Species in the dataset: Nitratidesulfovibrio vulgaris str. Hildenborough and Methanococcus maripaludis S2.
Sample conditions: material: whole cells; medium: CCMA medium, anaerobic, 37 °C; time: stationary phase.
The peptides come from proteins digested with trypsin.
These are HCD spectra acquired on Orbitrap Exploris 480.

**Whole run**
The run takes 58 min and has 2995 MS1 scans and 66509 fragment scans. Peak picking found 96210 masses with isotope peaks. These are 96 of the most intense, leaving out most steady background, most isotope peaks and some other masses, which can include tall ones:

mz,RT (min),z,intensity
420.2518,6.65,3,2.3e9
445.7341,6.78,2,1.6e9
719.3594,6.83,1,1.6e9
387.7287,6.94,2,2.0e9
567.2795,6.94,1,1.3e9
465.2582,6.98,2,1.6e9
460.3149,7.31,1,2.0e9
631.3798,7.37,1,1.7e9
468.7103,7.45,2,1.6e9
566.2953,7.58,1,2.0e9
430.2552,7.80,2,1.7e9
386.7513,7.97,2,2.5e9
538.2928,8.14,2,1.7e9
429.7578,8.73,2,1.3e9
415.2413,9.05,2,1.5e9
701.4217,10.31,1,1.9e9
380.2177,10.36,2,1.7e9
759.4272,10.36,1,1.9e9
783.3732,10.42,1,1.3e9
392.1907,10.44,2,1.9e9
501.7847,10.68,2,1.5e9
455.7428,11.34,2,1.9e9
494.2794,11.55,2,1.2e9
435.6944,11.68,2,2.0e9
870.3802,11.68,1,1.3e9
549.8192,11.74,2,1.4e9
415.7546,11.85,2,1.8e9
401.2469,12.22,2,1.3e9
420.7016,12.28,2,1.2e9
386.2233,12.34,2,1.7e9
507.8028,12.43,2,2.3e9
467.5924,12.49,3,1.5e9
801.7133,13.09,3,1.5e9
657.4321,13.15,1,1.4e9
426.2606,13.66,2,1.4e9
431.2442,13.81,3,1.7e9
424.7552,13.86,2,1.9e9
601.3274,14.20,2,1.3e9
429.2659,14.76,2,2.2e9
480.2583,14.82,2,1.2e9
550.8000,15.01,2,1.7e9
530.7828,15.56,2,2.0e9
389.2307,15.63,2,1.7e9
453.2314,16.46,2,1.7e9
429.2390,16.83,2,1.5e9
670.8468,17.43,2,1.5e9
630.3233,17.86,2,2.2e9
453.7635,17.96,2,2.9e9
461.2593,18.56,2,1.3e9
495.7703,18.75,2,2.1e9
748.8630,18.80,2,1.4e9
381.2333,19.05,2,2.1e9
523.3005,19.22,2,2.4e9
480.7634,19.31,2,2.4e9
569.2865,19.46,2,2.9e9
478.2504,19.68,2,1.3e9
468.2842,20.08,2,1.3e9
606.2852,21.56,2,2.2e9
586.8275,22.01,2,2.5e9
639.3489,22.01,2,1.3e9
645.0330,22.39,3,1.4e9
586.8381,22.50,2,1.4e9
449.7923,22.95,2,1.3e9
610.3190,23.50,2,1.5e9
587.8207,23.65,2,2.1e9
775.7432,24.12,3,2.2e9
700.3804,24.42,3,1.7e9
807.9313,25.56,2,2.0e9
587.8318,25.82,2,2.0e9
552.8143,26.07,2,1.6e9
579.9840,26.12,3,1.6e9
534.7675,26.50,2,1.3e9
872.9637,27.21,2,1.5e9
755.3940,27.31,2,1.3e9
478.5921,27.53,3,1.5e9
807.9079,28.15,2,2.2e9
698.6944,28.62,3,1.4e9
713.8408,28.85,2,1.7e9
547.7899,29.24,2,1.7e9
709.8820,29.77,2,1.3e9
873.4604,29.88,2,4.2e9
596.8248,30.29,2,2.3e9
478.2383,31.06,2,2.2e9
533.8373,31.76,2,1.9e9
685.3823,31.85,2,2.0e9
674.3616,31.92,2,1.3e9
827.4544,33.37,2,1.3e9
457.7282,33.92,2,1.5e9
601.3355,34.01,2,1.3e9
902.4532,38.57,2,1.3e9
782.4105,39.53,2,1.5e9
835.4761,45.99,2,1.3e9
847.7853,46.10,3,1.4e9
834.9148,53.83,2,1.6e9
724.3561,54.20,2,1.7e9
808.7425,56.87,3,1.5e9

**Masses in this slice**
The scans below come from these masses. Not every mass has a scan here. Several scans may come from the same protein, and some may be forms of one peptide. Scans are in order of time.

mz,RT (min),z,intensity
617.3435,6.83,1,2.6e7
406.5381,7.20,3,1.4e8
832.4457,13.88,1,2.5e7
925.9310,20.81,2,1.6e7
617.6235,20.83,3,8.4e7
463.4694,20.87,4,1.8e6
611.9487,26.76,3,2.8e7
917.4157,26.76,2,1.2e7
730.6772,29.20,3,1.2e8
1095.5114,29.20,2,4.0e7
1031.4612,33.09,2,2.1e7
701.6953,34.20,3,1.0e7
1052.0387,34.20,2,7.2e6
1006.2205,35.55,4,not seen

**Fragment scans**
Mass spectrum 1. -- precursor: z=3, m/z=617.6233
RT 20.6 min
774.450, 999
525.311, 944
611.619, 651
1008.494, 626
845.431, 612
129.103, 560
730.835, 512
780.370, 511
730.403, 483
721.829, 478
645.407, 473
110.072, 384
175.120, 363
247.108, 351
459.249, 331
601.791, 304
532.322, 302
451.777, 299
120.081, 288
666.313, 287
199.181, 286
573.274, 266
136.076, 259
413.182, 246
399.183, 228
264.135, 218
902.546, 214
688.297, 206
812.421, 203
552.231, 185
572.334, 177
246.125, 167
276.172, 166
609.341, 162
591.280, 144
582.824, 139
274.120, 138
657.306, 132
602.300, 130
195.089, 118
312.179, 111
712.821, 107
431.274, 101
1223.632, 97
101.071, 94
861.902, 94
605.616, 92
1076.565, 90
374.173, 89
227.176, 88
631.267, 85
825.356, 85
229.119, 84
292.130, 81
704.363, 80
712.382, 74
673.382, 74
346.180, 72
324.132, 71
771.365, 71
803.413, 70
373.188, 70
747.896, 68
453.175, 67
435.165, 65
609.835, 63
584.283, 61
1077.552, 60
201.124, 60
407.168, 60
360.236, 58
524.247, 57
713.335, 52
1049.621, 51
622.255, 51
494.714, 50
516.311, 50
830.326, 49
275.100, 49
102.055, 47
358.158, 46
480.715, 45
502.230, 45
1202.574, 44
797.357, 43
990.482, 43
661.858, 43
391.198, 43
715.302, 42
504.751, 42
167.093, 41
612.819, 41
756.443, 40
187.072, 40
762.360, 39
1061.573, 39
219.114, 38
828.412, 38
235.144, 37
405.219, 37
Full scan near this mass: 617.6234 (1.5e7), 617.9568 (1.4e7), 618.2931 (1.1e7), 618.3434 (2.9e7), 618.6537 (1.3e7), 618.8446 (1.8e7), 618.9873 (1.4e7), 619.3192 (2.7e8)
Assignments:
m/z 101.071: a1
m/z 102.055: imm. E
m/z 110.072: imm. H
m/z 120.081: imm. F
m/z 136.076: imm. Y
m/z 167.093: internal GH-CO
m/z 175.120: y1
m/z 187.072: internal EG
m/z 195.089: internal GH
m/z 201.124: internal VE-CO
m/z 229.119: internal VE
m/z 264.135: a2
m/z 274.120: b2-H2O
m/z 275.100: b2-NH3
m/z 292.130: b2
m/z 312.179: y2
m/z 324.132: internal EGH
m/z 373.188: b3-H2O
m/z 374.173: b3-NH3
m/z 391.198: b3
m/z 413.182: b7-H2O^2
m/z 453.175: internal EEGH
m/z 459.249: y3
m/z 494.714: b8-H2O^2
m/z 502.230: b4-H2O
m/z 504.751: y8^2
m/z 552.231: b9-H2O^2
m/z 572.334: y4
m/z 601.791: y10^2
m/z 611.619: parent-H2O^3
m/z 657.306: y11-H2O^2
m/z 666.313: y11^2
m/z 673.382: y5
m/z 688.297: b6-H2O
m/z 721.829: y12-H2O^2
m/z 730.403: y6
m/z 730.835: y12^2
m/z 771.365: y13-H2O^2
m/z 780.370: y13^2
m/z 825.356: b7-H2O
m/z 845.431: y7
m/z 861.902: y14^2
m/z 990.482: y8-H2O
m/z 1008.494: y8
m/z 1202.574: y10
Plausible peptides:
- QYVEEGHYDGTIFHR (99%)

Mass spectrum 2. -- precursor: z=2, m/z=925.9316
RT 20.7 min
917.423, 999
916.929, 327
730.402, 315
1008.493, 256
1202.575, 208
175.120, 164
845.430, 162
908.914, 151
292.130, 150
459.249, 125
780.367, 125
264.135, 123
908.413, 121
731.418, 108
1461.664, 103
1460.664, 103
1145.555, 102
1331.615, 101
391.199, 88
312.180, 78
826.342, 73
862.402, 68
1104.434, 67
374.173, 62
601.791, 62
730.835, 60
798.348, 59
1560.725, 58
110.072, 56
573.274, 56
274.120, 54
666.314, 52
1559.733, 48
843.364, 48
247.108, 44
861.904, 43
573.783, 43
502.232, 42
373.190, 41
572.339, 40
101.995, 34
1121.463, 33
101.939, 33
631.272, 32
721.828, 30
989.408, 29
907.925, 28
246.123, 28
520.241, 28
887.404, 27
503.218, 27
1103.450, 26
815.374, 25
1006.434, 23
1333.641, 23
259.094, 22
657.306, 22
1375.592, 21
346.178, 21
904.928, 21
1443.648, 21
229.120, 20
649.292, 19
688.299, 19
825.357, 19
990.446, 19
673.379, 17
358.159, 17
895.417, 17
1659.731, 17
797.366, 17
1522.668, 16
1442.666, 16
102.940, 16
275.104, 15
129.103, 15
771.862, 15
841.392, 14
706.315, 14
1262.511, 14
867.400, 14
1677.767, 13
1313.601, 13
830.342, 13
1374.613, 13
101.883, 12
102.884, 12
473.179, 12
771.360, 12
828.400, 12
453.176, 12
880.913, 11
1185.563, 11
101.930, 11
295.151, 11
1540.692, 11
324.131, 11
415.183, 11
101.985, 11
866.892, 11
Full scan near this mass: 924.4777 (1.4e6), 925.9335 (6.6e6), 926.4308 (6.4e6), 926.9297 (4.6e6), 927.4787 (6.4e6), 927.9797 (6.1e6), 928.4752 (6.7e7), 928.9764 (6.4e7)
Same neutral mass as scan 1, at another charge and at about the same time. The peaks in common include that scan's y7, y8, y10, y10^2, y11^2, y12^2, y13^2 and y14^2.
Assignments:
m/z 110.072: imm. H
m/z 175.120: y1
m/z 229.120: internal VE
m/z 259.094: internal EE
m/z 264.135: a2
m/z 274.120: b2-H2O
m/z 275.104: b2-NH3
m/z 292.130: b2
m/z 295.151: y2-NH3
m/z 312.180: y2
m/z 324.131: internal EGH
m/z 373.190: b3-H2O
m/z 374.173: b3-NH3
m/z 391.199: b3
m/z 415.183: internal VEEG
m/z 453.176: internal EEGH
m/z 459.249: y3
m/z 473.179: internal GHYD
m/z 502.232: b4-H2O
m/z 503.218: b4-NH3
m/z 520.241: b4
m/z 572.339: y4
m/z 573.274: y9^2
m/z 601.791: y10^2
m/z 631.272: b5-H2O
m/z 649.292: b5
m/z 657.306: y11-H2O^2
m/z 666.314: y11^2
m/z 673.379: y5
m/z 688.299: b6-H2O
m/z 706.315: b6
m/z 721.828: y12-H2O^2
m/z 730.402: y6
m/z 730.835: y12^2
m/z 771.360: y13-H2O^2
m/z 771.862: y13-NH3^2
m/z 780.367: y13^2
m/z 815.374: a7
m/z 825.357: b7-H2O
m/z 826.342: b7-NH3
m/z 828.400: y7-NH3
m/z 843.364: b7
m/z 845.430: y7
m/z 861.904: y14^2
m/z 862.402: y14^2 13C
m/z 916.929: parent-H2O^2
m/z 917.423: parent-NH3^2
m/z 989.408: b8-NH3
m/z 1006.434: b8
m/z 1008.493: y8
m/z 1103.450: b9-H2O
m/z 1104.434: b9-NH3
m/z 1121.463: b9
m/z 1145.555: y9
m/z 1185.563: y10-NH3
m/z 1202.575: y10
m/z 1262.511: b11-NH3
m/z 1313.601: y11-H2O
m/z 1331.615: y11
m/z 1374.613: b12-H2O
m/z 1375.592: b12-NH3
m/z 1442.666: y12-H2O
m/z 1443.648: y12-NH3
m/z 1460.664: y12
m/z 1461.664: y12 13C
m/z 1522.668: b13-NH3
m/z 1559.733: y13
m/z 1560.725: y13 13C
m/z 1659.731: b14-NH3
Plausible peptides:
- QYVEEGHYDGTIFHR (99%)

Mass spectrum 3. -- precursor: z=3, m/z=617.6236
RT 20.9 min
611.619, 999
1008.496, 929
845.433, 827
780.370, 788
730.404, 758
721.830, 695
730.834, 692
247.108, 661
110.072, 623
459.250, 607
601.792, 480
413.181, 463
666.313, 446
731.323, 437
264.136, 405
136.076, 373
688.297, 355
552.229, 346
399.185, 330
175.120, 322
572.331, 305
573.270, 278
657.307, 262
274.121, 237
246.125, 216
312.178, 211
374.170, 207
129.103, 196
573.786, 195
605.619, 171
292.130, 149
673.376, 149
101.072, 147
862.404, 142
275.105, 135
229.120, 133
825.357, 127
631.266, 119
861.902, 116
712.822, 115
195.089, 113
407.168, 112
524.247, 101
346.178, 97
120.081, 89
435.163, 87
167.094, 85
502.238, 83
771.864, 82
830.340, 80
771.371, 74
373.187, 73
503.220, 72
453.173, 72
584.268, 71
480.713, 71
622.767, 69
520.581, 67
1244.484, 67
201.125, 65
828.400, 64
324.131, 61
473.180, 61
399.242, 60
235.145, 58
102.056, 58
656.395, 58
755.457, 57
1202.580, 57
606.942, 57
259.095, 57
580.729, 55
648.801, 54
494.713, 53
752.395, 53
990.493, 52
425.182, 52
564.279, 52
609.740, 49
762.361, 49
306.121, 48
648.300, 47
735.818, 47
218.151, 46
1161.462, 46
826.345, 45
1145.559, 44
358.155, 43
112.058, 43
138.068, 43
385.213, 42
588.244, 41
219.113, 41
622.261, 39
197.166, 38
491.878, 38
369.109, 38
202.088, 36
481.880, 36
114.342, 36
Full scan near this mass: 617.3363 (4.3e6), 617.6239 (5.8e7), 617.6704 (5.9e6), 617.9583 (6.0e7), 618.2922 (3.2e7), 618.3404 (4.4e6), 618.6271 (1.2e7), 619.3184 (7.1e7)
The same neutral mass as scan 2, in a different charge state and at about the same time. The peaks in common include that scan's y8, y9, y10, y10^2, y11^2, y12^2, y13^2 and y14^2.
Assignments:
m/z 101.072: a1
m/z 102.056: imm. E
m/z 110.072: imm. H
m/z 120.081: imm. F
m/z 136.076: imm. Y
m/z 167.094: internal GH-CO
m/z 175.120: y1
m/z 195.089: internal GH
m/z 201.125: internal VE-CO
m/z 229.120: internal VE
m/z 259.095: internal EE
m/z 264.136: a2
m/z 274.121: b2-H2O
m/z 275.105: b2-NH3
m/z 292.130: b2
m/z 306.121: internal EGH-H2O
m/z 312.178: y2
m/z 324.131: internal EGH
m/z 358.155: internal GHY
m/z 373.187: b3-H2O
m/z 374.170: b3-NH3
m/z 413.181: b7-H2O^2
m/z 453.173: internal EEGH
m/z 459.250: y3
m/z 473.180: internal GHYD
m/z 494.713: b8-H2O^2
m/z 502.238: b4-H2O
m/z 503.220: b4-NH3
m/z 520.581: y13^3
m/z 552.229: b9-H2O^2
m/z 564.279: y9-H2O^2
m/z 572.331: y4
m/z 601.792: y10^2
m/z 611.619: parent-H2O^3
m/z 657.307: y11-H2O^2
m/z 666.313: y11^2
m/z 673.376: y5
m/z 688.297: b6-H2O
m/z 721.830: y12-H2O^2
m/z 730.404: y6
m/z 730.834: y12^2
m/z 771.371: y13-H2O^2
m/z 771.864: y13-NH3^2
m/z 780.370: y13^2
m/z 825.357: b7-H2O
m/z 826.345: b7-NH3
m/z 828.400: y7-NH3
m/z 845.433: y7
m/z 861.902: y14^2
m/z 862.404: y14^2 13C
m/z 990.493: y8-H2O
m/z 1008.496: y8
m/z 1145.559: y9
m/z 1161.462: b10-NH3
m/z 1202.580: y10
Plausible peptides:
- QYVEEGHYDGTIFHR (99%)

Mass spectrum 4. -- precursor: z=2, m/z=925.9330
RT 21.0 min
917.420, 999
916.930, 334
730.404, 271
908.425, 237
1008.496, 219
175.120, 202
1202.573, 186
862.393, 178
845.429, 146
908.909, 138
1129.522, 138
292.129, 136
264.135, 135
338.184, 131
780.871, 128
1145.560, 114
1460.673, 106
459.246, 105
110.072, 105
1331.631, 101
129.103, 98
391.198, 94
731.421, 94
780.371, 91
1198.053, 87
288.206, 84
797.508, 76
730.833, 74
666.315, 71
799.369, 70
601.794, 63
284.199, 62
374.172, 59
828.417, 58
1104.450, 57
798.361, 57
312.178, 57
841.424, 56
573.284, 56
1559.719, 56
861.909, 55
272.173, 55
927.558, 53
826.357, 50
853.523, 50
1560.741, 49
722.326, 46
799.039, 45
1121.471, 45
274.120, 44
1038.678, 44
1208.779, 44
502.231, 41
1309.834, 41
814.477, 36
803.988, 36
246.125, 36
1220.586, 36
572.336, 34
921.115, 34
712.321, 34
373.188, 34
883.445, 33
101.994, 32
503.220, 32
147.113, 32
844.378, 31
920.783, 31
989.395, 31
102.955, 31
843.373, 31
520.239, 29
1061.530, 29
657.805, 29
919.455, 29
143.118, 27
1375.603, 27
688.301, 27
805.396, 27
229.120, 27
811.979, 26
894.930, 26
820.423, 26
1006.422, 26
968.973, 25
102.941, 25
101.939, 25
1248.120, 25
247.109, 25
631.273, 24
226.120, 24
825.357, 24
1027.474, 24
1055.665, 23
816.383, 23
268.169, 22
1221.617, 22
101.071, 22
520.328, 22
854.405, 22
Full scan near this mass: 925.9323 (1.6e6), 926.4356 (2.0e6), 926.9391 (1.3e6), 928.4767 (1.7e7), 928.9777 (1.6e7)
Same neutral mass as scan 3, at another charge and at about the same time. Recurring here: that scan's y8, y9, y10, y10^2, y11^2, y12^2, y13^2 and y14^2.
Assignments:
m/z 101.071: a1
m/z 110.072: imm. H
m/z 175.120: y1
m/z 229.120: internal VE
m/z 264.135: a2
m/z 274.120: b2-H2O
m/z 292.129: b2
m/z 312.178: y2
m/z 373.188: b3-H2O
m/z 374.172: b3-NH3
m/z 391.198: b3
m/z 459.246: y3
m/z 502.231: b4-H2O
m/z 503.220: b4-NH3
m/z 520.239: b4
m/z 572.336: y4
m/z 573.284: y9^2
m/z 601.794: y10^2
m/z 631.273: b5-H2O
m/z 657.805: y11-NH3^2
m/z 666.315: y11^2
m/z 688.301: b6-H2O
m/z 722.326: y12-NH3^2
m/z 730.404: y6
m/z 730.833: y12^2
m/z 780.371: y13^2
m/z 780.871: y13^2 13C
m/z 825.357: b7-H2O
m/z 826.357: b7-NH3
m/z 828.417: y7-NH3
m/z 843.373: b7
m/z 844.378: b7 13C
m/z 845.429: y7
m/z 861.909: y14^2
m/z 916.930: parent-H2O^2
m/z 917.420: parent-NH3^2
m/z 989.395: b8-NH3
m/z 1006.422: b8
m/z 1008.496: y8
m/z 1104.450: b9-NH3
m/z 1121.471: b9
m/z 1145.560: y9
m/z 1202.573: y10
m/z 1331.631: y11
m/z 1375.603: b12-NH3
m/z 1460.673: y12
m/z 1559.719: y13
Plausible peptides:
- QYVEEGHYDGTIFHR (99%)

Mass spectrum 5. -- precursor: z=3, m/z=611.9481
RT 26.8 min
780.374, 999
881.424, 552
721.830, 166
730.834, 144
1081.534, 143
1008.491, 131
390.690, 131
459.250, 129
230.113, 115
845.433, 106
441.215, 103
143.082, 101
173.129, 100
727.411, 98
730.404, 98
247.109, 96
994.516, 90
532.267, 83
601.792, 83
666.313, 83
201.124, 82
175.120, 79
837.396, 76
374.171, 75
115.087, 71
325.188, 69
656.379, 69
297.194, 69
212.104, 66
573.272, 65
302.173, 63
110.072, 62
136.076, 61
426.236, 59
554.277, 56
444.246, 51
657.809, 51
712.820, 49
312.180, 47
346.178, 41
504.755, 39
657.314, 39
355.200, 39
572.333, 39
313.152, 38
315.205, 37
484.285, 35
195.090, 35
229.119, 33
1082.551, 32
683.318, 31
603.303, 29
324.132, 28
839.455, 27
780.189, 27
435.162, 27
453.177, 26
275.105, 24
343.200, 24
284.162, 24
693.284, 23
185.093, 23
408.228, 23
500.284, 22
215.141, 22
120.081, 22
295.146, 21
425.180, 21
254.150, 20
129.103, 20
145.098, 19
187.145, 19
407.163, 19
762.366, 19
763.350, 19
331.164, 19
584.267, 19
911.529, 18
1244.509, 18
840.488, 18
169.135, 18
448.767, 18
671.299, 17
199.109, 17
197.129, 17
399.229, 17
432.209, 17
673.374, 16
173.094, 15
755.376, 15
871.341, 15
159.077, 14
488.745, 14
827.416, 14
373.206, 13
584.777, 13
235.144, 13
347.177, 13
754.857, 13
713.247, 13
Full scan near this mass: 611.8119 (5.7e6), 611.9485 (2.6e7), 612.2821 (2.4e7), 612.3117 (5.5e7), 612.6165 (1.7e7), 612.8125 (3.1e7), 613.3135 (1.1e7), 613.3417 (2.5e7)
Compared with scan 1, this peptide measures about 17.03 Da lighter. Recurring here: scan 1's y6, y7, y8, y8^2, y10^2, y11^2, y12^2 and y13^2. Shifted by that mass: scan 1's b2 to 275.105, b3 to 374.171.
Assignments:
m/z 110.072: imm. H
m/z 120.081: imm. F
m/z 136.076: imm. Y
m/z 159.077: internal GT
m/z 175.120: y1
m/z 187.145: internal TI-CO
m/z 195.090: internal GH
m/z 197.129: internal TI-H2O
m/z 201.124: internal VE-CO
m/z 215.141: internal TI
m/z 229.119: internal VE
m/z 247.109: a2
m/z 275.105: b2
m/z 295.146: y2-NH3
m/z 312.180: y2
m/z 324.132: internal EGH
m/z 346.178: a3
m/z 374.171: b3
m/z 453.177: internal EEGH
m/z 459.250: y3
m/z 504.755: y8^2
m/z 572.333: y4
m/z 573.272: y9^2
m/z 601.792: y10^2
m/z 657.314: y11-H2O^2
m/z 657.809: y11-NH3^2
m/z 666.313: y11^2
m/z 673.374: y5
m/z 721.830: y12-H2O^2
m/z 730.404: y6
m/z 730.834: y12^2
m/z 780.374: y13^2
m/z 827.416: y7-H2O
m/z 845.433: y7
m/z 1008.491: y8
m/z 1244.509: b11-H2O
Plausible peptides:
- [-17.0265]-QYVEEGHYDGTIFHR (99%)

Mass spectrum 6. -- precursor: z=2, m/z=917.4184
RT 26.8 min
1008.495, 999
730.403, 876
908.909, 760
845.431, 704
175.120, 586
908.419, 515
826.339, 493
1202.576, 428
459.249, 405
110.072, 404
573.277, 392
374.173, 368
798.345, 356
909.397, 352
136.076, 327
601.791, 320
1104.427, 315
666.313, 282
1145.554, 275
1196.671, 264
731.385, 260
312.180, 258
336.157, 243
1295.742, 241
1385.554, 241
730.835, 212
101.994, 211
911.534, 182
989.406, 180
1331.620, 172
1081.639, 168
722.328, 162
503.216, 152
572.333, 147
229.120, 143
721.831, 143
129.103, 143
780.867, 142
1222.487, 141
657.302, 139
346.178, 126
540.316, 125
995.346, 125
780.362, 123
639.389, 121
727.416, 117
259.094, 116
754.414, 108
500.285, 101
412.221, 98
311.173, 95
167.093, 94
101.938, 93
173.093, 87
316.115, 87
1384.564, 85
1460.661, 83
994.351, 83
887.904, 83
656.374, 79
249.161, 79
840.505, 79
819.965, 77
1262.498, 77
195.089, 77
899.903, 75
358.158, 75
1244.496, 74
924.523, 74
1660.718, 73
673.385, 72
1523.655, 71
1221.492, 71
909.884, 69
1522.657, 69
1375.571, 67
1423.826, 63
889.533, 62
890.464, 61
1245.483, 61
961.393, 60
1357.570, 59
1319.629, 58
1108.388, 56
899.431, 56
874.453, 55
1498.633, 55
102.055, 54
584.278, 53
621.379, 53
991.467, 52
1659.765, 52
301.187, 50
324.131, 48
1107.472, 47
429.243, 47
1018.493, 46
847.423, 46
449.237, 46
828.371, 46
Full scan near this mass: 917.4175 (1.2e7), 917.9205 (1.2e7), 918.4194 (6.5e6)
The same neutral mass as scan 5, in a different charge state and at about the same time. The peaks in common include that scan's y6, y7, y8, y9^2, y10^2, y11^2, y12^2 and y13^2.
Assignments:
m/z 102.055: imm. E
m/z 110.072: imm. H
m/z 136.076: imm. Y
m/z 167.093: internal GH-CO
m/z 175.120: y1
m/z 195.089: internal GH
m/z 229.120: internal VE
m/z 259.094: internal EE
m/z 312.180: y2
m/z 316.115: internal EEG
m/z 324.131: internal EGH
m/z 346.178: a3
m/z 374.173: b3
m/z 459.249: y3
m/z 503.216: b4
m/z 572.333: y4
m/z 573.277: y9^2
m/z 601.791: y10^2
m/z 657.302: y11-H2O^2
m/z 666.313: y11^2
m/z 673.385: y5
m/z 721.831: y12-H2O^2
m/z 722.328: y12-NH3^2
m/z 730.403: y6
m/z 730.835: y12^2
m/z 780.362: y13^2
m/z 780.867: y13^2 13C
m/z 798.345: a7
m/z 826.339: b7
m/z 845.431: y7
m/z 908.419: parent-H2O^2
m/z 908.909: parent-NH3^2
m/z 989.406: b8
m/z 991.467: y8-NH3
m/z 1008.495: y8
m/z 1104.427: b9
m/z 1145.554: y9
m/z 1202.576: y10
m/z 1244.496: b11-H2O
m/z 1245.483: b11-NH3
m/z 1262.498: b11
m/z 1331.620: y11
m/z 1357.570: b12-H2O
m/z 1460.661: y12
m/z 1522.657: b13
m/z 1523.655: b13 13C
Plausible peptides:
- [-17.0265]-QYVEEGHYDGTIFHR (99%)

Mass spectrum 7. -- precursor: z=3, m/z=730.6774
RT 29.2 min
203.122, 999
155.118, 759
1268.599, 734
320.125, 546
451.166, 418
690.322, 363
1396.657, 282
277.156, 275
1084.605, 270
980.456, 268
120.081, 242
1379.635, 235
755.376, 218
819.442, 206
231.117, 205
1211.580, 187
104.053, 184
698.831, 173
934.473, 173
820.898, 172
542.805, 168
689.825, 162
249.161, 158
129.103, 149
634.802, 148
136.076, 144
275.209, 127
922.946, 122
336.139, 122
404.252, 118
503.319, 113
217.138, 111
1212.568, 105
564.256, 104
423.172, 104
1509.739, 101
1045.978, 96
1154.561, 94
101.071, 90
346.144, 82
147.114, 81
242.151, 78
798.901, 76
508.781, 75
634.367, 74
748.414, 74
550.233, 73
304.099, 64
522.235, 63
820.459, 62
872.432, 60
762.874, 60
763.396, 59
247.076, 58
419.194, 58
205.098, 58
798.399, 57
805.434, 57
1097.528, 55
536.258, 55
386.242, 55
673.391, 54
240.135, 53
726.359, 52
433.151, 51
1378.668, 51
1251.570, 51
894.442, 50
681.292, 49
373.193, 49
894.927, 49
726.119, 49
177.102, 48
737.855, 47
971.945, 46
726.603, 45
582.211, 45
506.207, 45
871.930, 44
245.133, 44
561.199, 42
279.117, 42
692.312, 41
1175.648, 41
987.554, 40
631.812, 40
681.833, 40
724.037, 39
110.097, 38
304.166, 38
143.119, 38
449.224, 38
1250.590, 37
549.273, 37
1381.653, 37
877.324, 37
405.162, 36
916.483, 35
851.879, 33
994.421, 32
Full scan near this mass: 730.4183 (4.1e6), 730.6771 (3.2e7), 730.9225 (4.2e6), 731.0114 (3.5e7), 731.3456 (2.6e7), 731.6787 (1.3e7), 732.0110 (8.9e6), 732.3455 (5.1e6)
Assignments:
m/z 101.071: imm. Q
m/z 104.053: imm. M
m/z 120.081: imm. F
m/z 129.103: y1-H2O
m/z 136.076: imm. Y
m/z 147.114: y1
m/z 177.102: internal GF-CO
m/z 203.122: a2
m/z 205.098: internal GF
m/z 217.138: internal MI-CO
m/z 231.117: b2
m/z 242.151: internal IQ
m/z 245.133: internal MI
m/z 247.076: internal MD
m/z 275.209: y2
m/z 279.117: internal FM
m/z 304.099: internal MDG
m/z 320.125: internal DGF
m/z 336.139: internal GFM
m/z 346.144: b3
m/z 373.193: internal MIQ
m/z 386.242: y3-H2O
m/z 404.252: y3
m/z 449.224: internal GFMI
m/z 451.166: internal MDGF
m/z 503.319: y4
m/z 549.273: y9^2
m/z 550.233: b5
m/z 634.367: y5
m/z 634.802: y12^2
m/z 689.825: y13-H2O^2
m/z 690.322: y13-NH3^2
m/z 698.831: y13^2
m/z 748.414: y6
m/z 755.376: y14^2
m/z 819.442: y7
m/z 820.898: y15^2
m/z 894.442: y16^2
m/z 922.946: y17^2
m/z 934.473: y8
m/z 971.945: y18-NH3^2
m/z 980.456: y18^2
m/z 1045.978: y19^2
m/z 1097.528: y9
m/z 1154.561: y10
m/z 1211.580: y11
m/z 1250.590: y12-H2O
m/z 1251.570: y12-NH3
m/z 1268.599: y12
m/z 1378.668: y13-H2O
m/z 1379.635: y13-NH3
m/z 1396.657: y13
m/z 1509.739: y14
Plausible peptides:
- VMDGFMIQGGGYDANMVEKK (99%)

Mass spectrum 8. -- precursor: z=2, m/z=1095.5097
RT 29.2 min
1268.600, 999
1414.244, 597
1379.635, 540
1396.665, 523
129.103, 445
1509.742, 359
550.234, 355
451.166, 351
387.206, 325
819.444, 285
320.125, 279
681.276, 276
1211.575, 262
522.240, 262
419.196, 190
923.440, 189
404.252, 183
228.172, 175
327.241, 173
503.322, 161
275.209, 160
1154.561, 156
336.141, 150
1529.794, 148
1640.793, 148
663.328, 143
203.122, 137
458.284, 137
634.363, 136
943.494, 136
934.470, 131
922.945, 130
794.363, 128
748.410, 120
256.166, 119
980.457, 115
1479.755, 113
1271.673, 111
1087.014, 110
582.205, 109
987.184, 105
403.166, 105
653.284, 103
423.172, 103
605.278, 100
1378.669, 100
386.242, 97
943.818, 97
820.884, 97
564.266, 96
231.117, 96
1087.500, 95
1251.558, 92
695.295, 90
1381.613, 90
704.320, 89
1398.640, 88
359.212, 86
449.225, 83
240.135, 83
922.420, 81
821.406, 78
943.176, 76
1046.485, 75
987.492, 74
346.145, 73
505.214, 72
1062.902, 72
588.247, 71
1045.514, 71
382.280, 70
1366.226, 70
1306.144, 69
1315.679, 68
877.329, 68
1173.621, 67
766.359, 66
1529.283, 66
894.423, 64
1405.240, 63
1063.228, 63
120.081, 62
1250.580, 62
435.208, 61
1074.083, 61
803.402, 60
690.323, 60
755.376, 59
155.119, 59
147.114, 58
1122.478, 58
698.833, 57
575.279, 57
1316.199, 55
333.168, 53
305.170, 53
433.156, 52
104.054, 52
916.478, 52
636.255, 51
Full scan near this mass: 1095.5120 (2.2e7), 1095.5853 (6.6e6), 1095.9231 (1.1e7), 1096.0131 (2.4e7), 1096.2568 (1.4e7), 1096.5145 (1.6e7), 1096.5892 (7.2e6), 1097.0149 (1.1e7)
Same neutral mass as scan 7, at another charge and at about the same time. Shared peaks include scan 7's y12, y13, y13^2, y14, y14^2, y16^2, y17^2 and y18^2.
Assignments:
m/z 104.054: imm. M
m/z 120.081: imm. F
m/z 129.103: y1-H2O
m/z 147.114: y1
m/z 203.122: a2
m/z 231.117: b2
m/z 275.209: y2
m/z 320.125: internal DGF
m/z 336.141: internal GFM
m/z 346.145: b3
m/z 386.242: y3-H2O
m/z 403.166: b4
m/z 404.252: y3
m/z 449.225: internal GFMI
m/z 451.166: internal MDGF
m/z 503.322: y4
m/z 522.240: a5
m/z 550.234: b5
m/z 634.363: y5
m/z 653.284: a6
m/z 681.276: b6
m/z 690.323: y13-NH3^2
m/z 698.833: y13^2
m/z 748.410: y6
m/z 755.376: y14^2
m/z 794.363: b7
m/z 819.444: y7
m/z 894.423: y16^2
m/z 922.420: b8
m/z 922.945: y17^2
m/z 923.440: y17^2 13C
m/z 934.470: y8
m/z 980.457: y18^2
m/z 1154.561: y10
m/z 1211.575: y11
m/z 1250.580: y12-H2O
m/z 1268.600: y12
m/z 1379.635: y13-NH3
m/z 1396.665: y13
m/z 1509.742: y14
m/z 1640.793: y15
Plausible peptides:
- VMDGFMIQGGGYDANMVEKK (99%)

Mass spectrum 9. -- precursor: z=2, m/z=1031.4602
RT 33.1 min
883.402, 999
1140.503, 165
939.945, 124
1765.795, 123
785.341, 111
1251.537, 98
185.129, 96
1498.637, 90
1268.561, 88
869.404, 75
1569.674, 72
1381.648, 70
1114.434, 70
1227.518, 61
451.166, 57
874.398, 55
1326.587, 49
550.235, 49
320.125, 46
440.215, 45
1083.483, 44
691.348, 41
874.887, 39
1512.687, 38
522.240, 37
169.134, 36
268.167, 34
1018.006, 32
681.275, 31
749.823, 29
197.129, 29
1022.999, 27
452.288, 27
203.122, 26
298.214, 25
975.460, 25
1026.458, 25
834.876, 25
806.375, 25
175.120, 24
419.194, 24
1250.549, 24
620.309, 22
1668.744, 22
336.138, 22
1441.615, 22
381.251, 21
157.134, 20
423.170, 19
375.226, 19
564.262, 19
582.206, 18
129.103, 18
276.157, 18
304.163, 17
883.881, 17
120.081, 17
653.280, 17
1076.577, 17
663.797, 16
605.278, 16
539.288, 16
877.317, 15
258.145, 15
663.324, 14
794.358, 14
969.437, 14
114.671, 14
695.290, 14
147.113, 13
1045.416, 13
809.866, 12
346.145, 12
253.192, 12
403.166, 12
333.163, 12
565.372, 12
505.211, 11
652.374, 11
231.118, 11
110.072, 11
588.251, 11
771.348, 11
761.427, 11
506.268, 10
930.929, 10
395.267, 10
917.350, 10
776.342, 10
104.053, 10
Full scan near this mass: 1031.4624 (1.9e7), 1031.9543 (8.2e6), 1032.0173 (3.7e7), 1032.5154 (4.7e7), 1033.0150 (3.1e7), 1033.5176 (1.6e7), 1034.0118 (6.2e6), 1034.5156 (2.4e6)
Compared with scan 8, the neutral mass is about 128.10 Da lighter. The peaks in common include scan 8's b2, b3, b4, b5, b6, b7 and y1. Shifted by that mass: scan 8's y3 to 276.157 (y2 here), y4 to 375.226 (y3 here), y5 to 506.268 (y4 here), y6 to 620.309 (y5 here), y7 to 691.348 (y6 here).
Assignments:
m/z 104.053: imm. M
m/z 120.081: imm. F
m/z 129.103: y1-H2O
m/z 147.113: y1
m/z 203.122: a2
m/z 231.118: b2
m/z 258.145: y2-H2O
m/z 276.157: y2
m/z 320.125: internal DGF
m/z 336.138: internal GFM
m/z 346.145: b3
m/z 375.226: y3
m/z 403.166: b4
m/z 451.166: internal MDGF
m/z 506.268: y4
m/z 522.240: a5
m/z 550.235: b5
m/z 620.309: y5
m/z 653.280: a6
m/z 681.275: b6
m/z 691.348: y6
m/z 776.342: b7-H2O
m/z 794.358: b7
m/z 806.375: y7
m/z 969.437: y8
m/z 1026.458: y9
m/z 1083.483: y10
m/z 1140.503: y11
m/z 1250.549: y12-H2O
m/z 1251.537: y12-NH3
m/z 1268.561: y12
m/z 1381.648: y13
m/z 1512.687: y14
Plausible peptides:
- VMDGFMIQGGGYDANMVEK (99%)

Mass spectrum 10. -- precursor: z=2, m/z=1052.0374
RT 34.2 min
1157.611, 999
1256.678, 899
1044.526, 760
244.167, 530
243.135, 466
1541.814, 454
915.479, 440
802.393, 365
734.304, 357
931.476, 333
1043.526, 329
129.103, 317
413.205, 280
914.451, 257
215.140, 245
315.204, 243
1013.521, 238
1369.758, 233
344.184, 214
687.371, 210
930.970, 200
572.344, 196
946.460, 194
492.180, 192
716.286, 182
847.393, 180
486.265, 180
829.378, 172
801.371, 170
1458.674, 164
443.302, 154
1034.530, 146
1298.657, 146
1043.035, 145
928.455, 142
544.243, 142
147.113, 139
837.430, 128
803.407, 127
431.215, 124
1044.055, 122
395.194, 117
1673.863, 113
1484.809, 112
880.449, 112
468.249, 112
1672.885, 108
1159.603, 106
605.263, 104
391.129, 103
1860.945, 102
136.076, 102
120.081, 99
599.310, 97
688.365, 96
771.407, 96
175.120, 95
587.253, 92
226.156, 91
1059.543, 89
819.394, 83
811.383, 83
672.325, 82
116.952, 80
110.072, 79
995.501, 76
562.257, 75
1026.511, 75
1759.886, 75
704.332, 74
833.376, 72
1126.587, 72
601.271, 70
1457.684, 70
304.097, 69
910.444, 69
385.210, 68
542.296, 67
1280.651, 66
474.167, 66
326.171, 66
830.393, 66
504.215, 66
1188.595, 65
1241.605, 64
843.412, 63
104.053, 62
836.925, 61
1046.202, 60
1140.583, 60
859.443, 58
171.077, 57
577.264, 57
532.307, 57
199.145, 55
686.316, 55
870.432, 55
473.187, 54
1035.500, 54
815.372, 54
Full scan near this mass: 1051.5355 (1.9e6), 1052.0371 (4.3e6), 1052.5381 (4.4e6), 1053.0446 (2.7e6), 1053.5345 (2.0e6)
Assignments:
m/z 104.053: imm. M
m/z 129.103: y1-H2O
m/z 147.113: y1
m/z 215.140: a2
m/z 226.156: y2-H2O
m/z 243.135: b2
m/z 244.167: y2
m/z 304.097: internal MGD
m/z 315.204: y3
m/z 326.171: b3-H2O
m/z 344.184: b3
m/z 385.210: internal GDIV
m/z 391.129: internal SMGD
m/z 413.205: b4-H2O
m/z 431.215: b4
m/z 443.302: y4
m/z 473.187: internal ELDD
m/z 544.243: b5-H2O
m/z 562.257: b5
m/z 572.344: y5
m/z 601.271: b6-H2O
m/z 687.371: y6
m/z 734.304: b7
m/z 771.407: y14^2
m/z 802.393: y7
m/z 819.394: a8
m/z 829.378: b8-H2O
m/z 836.925: y15^2
m/z 847.393: b8
m/z 880.449: y16^2
m/z 915.479: y8
m/z 928.455: b9-H2O
m/z 930.970: y17^2
m/z 931.476: y17^2 13C
m/z 946.460: b9
m/z 995.501: y18^2
m/z 1026.511: y9-H2O
m/z 1043.035: parent-H2O^2
m/z 1043.526: parent-NH3^2
m/z 1044.526: y9
m/z 1059.543: b10
m/z 1140.583: y10-NH3
m/z 1157.611: y10
m/z 1188.595: b11
m/z 1256.678: y11
m/z 1369.758: y12
m/z 1541.814: y14
m/z 1759.886: y16
m/z 1860.945: y17
Plausible peptides:
- LETSMGDIVIELDDEKAPK (99%)

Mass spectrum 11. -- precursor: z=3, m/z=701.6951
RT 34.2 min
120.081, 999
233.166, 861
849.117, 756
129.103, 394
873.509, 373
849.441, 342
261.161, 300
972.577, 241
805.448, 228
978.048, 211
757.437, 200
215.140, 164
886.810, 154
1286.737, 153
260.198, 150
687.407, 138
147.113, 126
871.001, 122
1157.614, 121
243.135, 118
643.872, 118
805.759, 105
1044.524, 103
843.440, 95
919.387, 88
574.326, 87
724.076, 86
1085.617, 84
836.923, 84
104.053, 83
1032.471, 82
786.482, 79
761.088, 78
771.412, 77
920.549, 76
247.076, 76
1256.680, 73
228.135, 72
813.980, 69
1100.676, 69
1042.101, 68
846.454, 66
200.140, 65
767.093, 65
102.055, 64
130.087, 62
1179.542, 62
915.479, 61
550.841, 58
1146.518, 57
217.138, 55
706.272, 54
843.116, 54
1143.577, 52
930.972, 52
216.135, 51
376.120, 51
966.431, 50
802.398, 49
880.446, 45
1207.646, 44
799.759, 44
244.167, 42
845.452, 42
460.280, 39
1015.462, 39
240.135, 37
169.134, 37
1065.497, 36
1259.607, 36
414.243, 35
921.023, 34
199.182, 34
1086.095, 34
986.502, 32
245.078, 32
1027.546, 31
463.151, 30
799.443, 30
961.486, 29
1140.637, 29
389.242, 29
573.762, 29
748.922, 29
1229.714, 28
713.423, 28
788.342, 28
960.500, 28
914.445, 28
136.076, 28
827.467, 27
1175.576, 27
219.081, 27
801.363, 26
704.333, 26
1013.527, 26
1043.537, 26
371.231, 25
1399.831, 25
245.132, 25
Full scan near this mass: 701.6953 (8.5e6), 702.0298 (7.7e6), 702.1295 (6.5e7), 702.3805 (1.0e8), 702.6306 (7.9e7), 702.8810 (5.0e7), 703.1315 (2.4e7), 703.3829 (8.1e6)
The same neutral mass as scan 10, at another charge and at about the same time. Recurring here: that scan's y8, y9, y10, y11, y14^2, y15^2, y16^2 and y17^2.
Assignments:
m/z 102.055: imm. E
m/z 104.053: imm. M
m/z 129.103: y1-H2O
m/z 130.087: y1-NH3
m/z 147.113: y1
m/z 215.140: a2
m/z 243.135: b2
m/z 244.167: y2
m/z 771.412: y14^2
m/z 802.398: y7
m/z 836.923: y15^2
m/z 880.446: y16^2
m/z 915.479: y8
m/z 930.972: y17^2
m/z 1044.524: y9
m/z 1157.614: y10
m/z 1256.680: y11
Plausible peptides:
- LETSMGDIVIELDDEKAPK (90%)
Another precursor seems to contribute: FLMDESKDVNINIGEKVSVLNAEIK [z=4] - y2 260.198, b2 261.161, y3 389.242, y4 460.280, y5 574.326, y6 687.407, y8 873.509, b8 966.431, y9 972.577, b9 1065.497, y10 1100.676, b10 1179.542, y11 1229.714, y12 1286.737, y13 1399.831

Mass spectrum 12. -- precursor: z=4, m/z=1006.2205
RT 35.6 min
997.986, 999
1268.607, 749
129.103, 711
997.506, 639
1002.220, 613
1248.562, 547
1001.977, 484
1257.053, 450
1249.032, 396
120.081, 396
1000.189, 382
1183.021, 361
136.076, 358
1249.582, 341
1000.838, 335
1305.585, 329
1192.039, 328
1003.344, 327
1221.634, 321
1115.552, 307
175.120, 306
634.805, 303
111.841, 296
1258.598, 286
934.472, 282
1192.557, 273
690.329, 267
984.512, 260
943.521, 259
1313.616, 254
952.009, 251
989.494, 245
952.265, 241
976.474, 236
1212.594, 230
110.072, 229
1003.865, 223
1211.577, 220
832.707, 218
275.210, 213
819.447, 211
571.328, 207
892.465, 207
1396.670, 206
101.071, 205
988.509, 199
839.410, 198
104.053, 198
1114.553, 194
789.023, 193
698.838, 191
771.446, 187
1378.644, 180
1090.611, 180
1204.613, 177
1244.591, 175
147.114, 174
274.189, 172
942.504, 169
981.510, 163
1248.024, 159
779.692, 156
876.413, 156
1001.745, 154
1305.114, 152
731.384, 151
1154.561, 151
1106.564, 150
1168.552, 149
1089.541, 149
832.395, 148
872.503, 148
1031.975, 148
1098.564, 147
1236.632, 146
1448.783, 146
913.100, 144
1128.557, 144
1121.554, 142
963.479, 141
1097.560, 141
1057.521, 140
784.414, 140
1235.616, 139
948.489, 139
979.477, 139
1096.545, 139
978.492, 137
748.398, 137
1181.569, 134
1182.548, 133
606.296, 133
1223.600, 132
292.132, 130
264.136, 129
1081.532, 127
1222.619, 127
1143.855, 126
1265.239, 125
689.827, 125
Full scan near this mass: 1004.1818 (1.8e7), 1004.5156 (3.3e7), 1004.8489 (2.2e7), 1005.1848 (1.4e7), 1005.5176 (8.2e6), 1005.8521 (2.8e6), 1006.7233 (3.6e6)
Compared with scan 7, this peptide measures about 1831.84 Da heavier. Recurring here: scan 7's y7, y8, y10, y11, y12, y12^2, y13 and y13^2.
Assignments:
m/z 101.071: a1
m/z 104.053: imm. M
m/z 110.072: imm. H
m/z 120.081: imm. F
m/z 129.103: y1-H2O
m/z 136.076: imm. Y
m/z 147.114: y1
m/z 264.136: a2
m/z 275.210: y2
m/z 292.132: b2
m/z 606.296: y11^2
m/z 634.805: y12^2
m/z 689.827: y13-H2O^2
m/z 690.329: y13-NH3^2
m/z 698.838: y13^2
m/z 731.384: y6-NH3
m/z 748.398: y6
m/z 819.447: y7
m/z 934.472: y8
m/z 1001.977: parent-NH3^4
m/z 1002.220: parent-NH3^4 13C
m/z 1031.975: b17^2
m/z 1154.561: y10
m/z 1182.548: b20-H2O^2
m/z 1183.021: b20-NH3^2
m/z 1211.577: y11
m/z 1248.562: b21-NH3^2
m/z 1257.053: b21^2
m/z 1268.607: y12
m/z 1305.114: b22-NH3^2
m/z 1313.616: b22^2
m/z 1378.644: y13-H2O
m/z 1396.670: y13
Plausible peptides:
- QYVEEGHYDGTIFHRVMDGFMIQGGGYDANMVEKK (90%)

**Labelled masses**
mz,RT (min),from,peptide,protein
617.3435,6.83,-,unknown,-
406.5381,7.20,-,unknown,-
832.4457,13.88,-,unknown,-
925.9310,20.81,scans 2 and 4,QYVEEGHYDGTIFHR,ppiB-2
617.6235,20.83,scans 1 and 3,QYVEEGHYDGTIFHR,ppiB-2
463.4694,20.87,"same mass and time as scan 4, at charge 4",QYVEEGHYDGTIFHR,ppiB-2
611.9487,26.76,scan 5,[-17.0265]-QYVEEGHYDGTIFHR,ppiB-2
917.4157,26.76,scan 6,[-17.0265]-QYVEEGHYDGTIFHR,ppiB-2
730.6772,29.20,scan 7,VMDGFMIQGGGYDANMVEKK,ppiB-2
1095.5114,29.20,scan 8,VMDGFMIQGGGYDANMVEKK,ppiB-2
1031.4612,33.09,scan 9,VMDGFMIQGGGYDANMVEK,ppiB-2
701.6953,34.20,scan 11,LETSMGDIVIELDDEKAPK,ppiB-2
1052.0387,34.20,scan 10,LETSMGDIVIELDDEKAPK,ppiB-2
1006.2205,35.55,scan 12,QYVEEGHYDGTIFHRVMDGFMIQGGGYDANMVEKK,ppiB-2

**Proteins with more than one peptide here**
- Scans 1, 2, 3, 4, 5, 6, 7, 8, 9, 10, 11 and 12: 5 peptides of Peptidyl-prolyl cis-trans isomerase (ppiB-2, Q72AW7, Nitratidesulfovibrio vulgaris). These scans cover residues 4-22 and 29-63 of its 164 residues.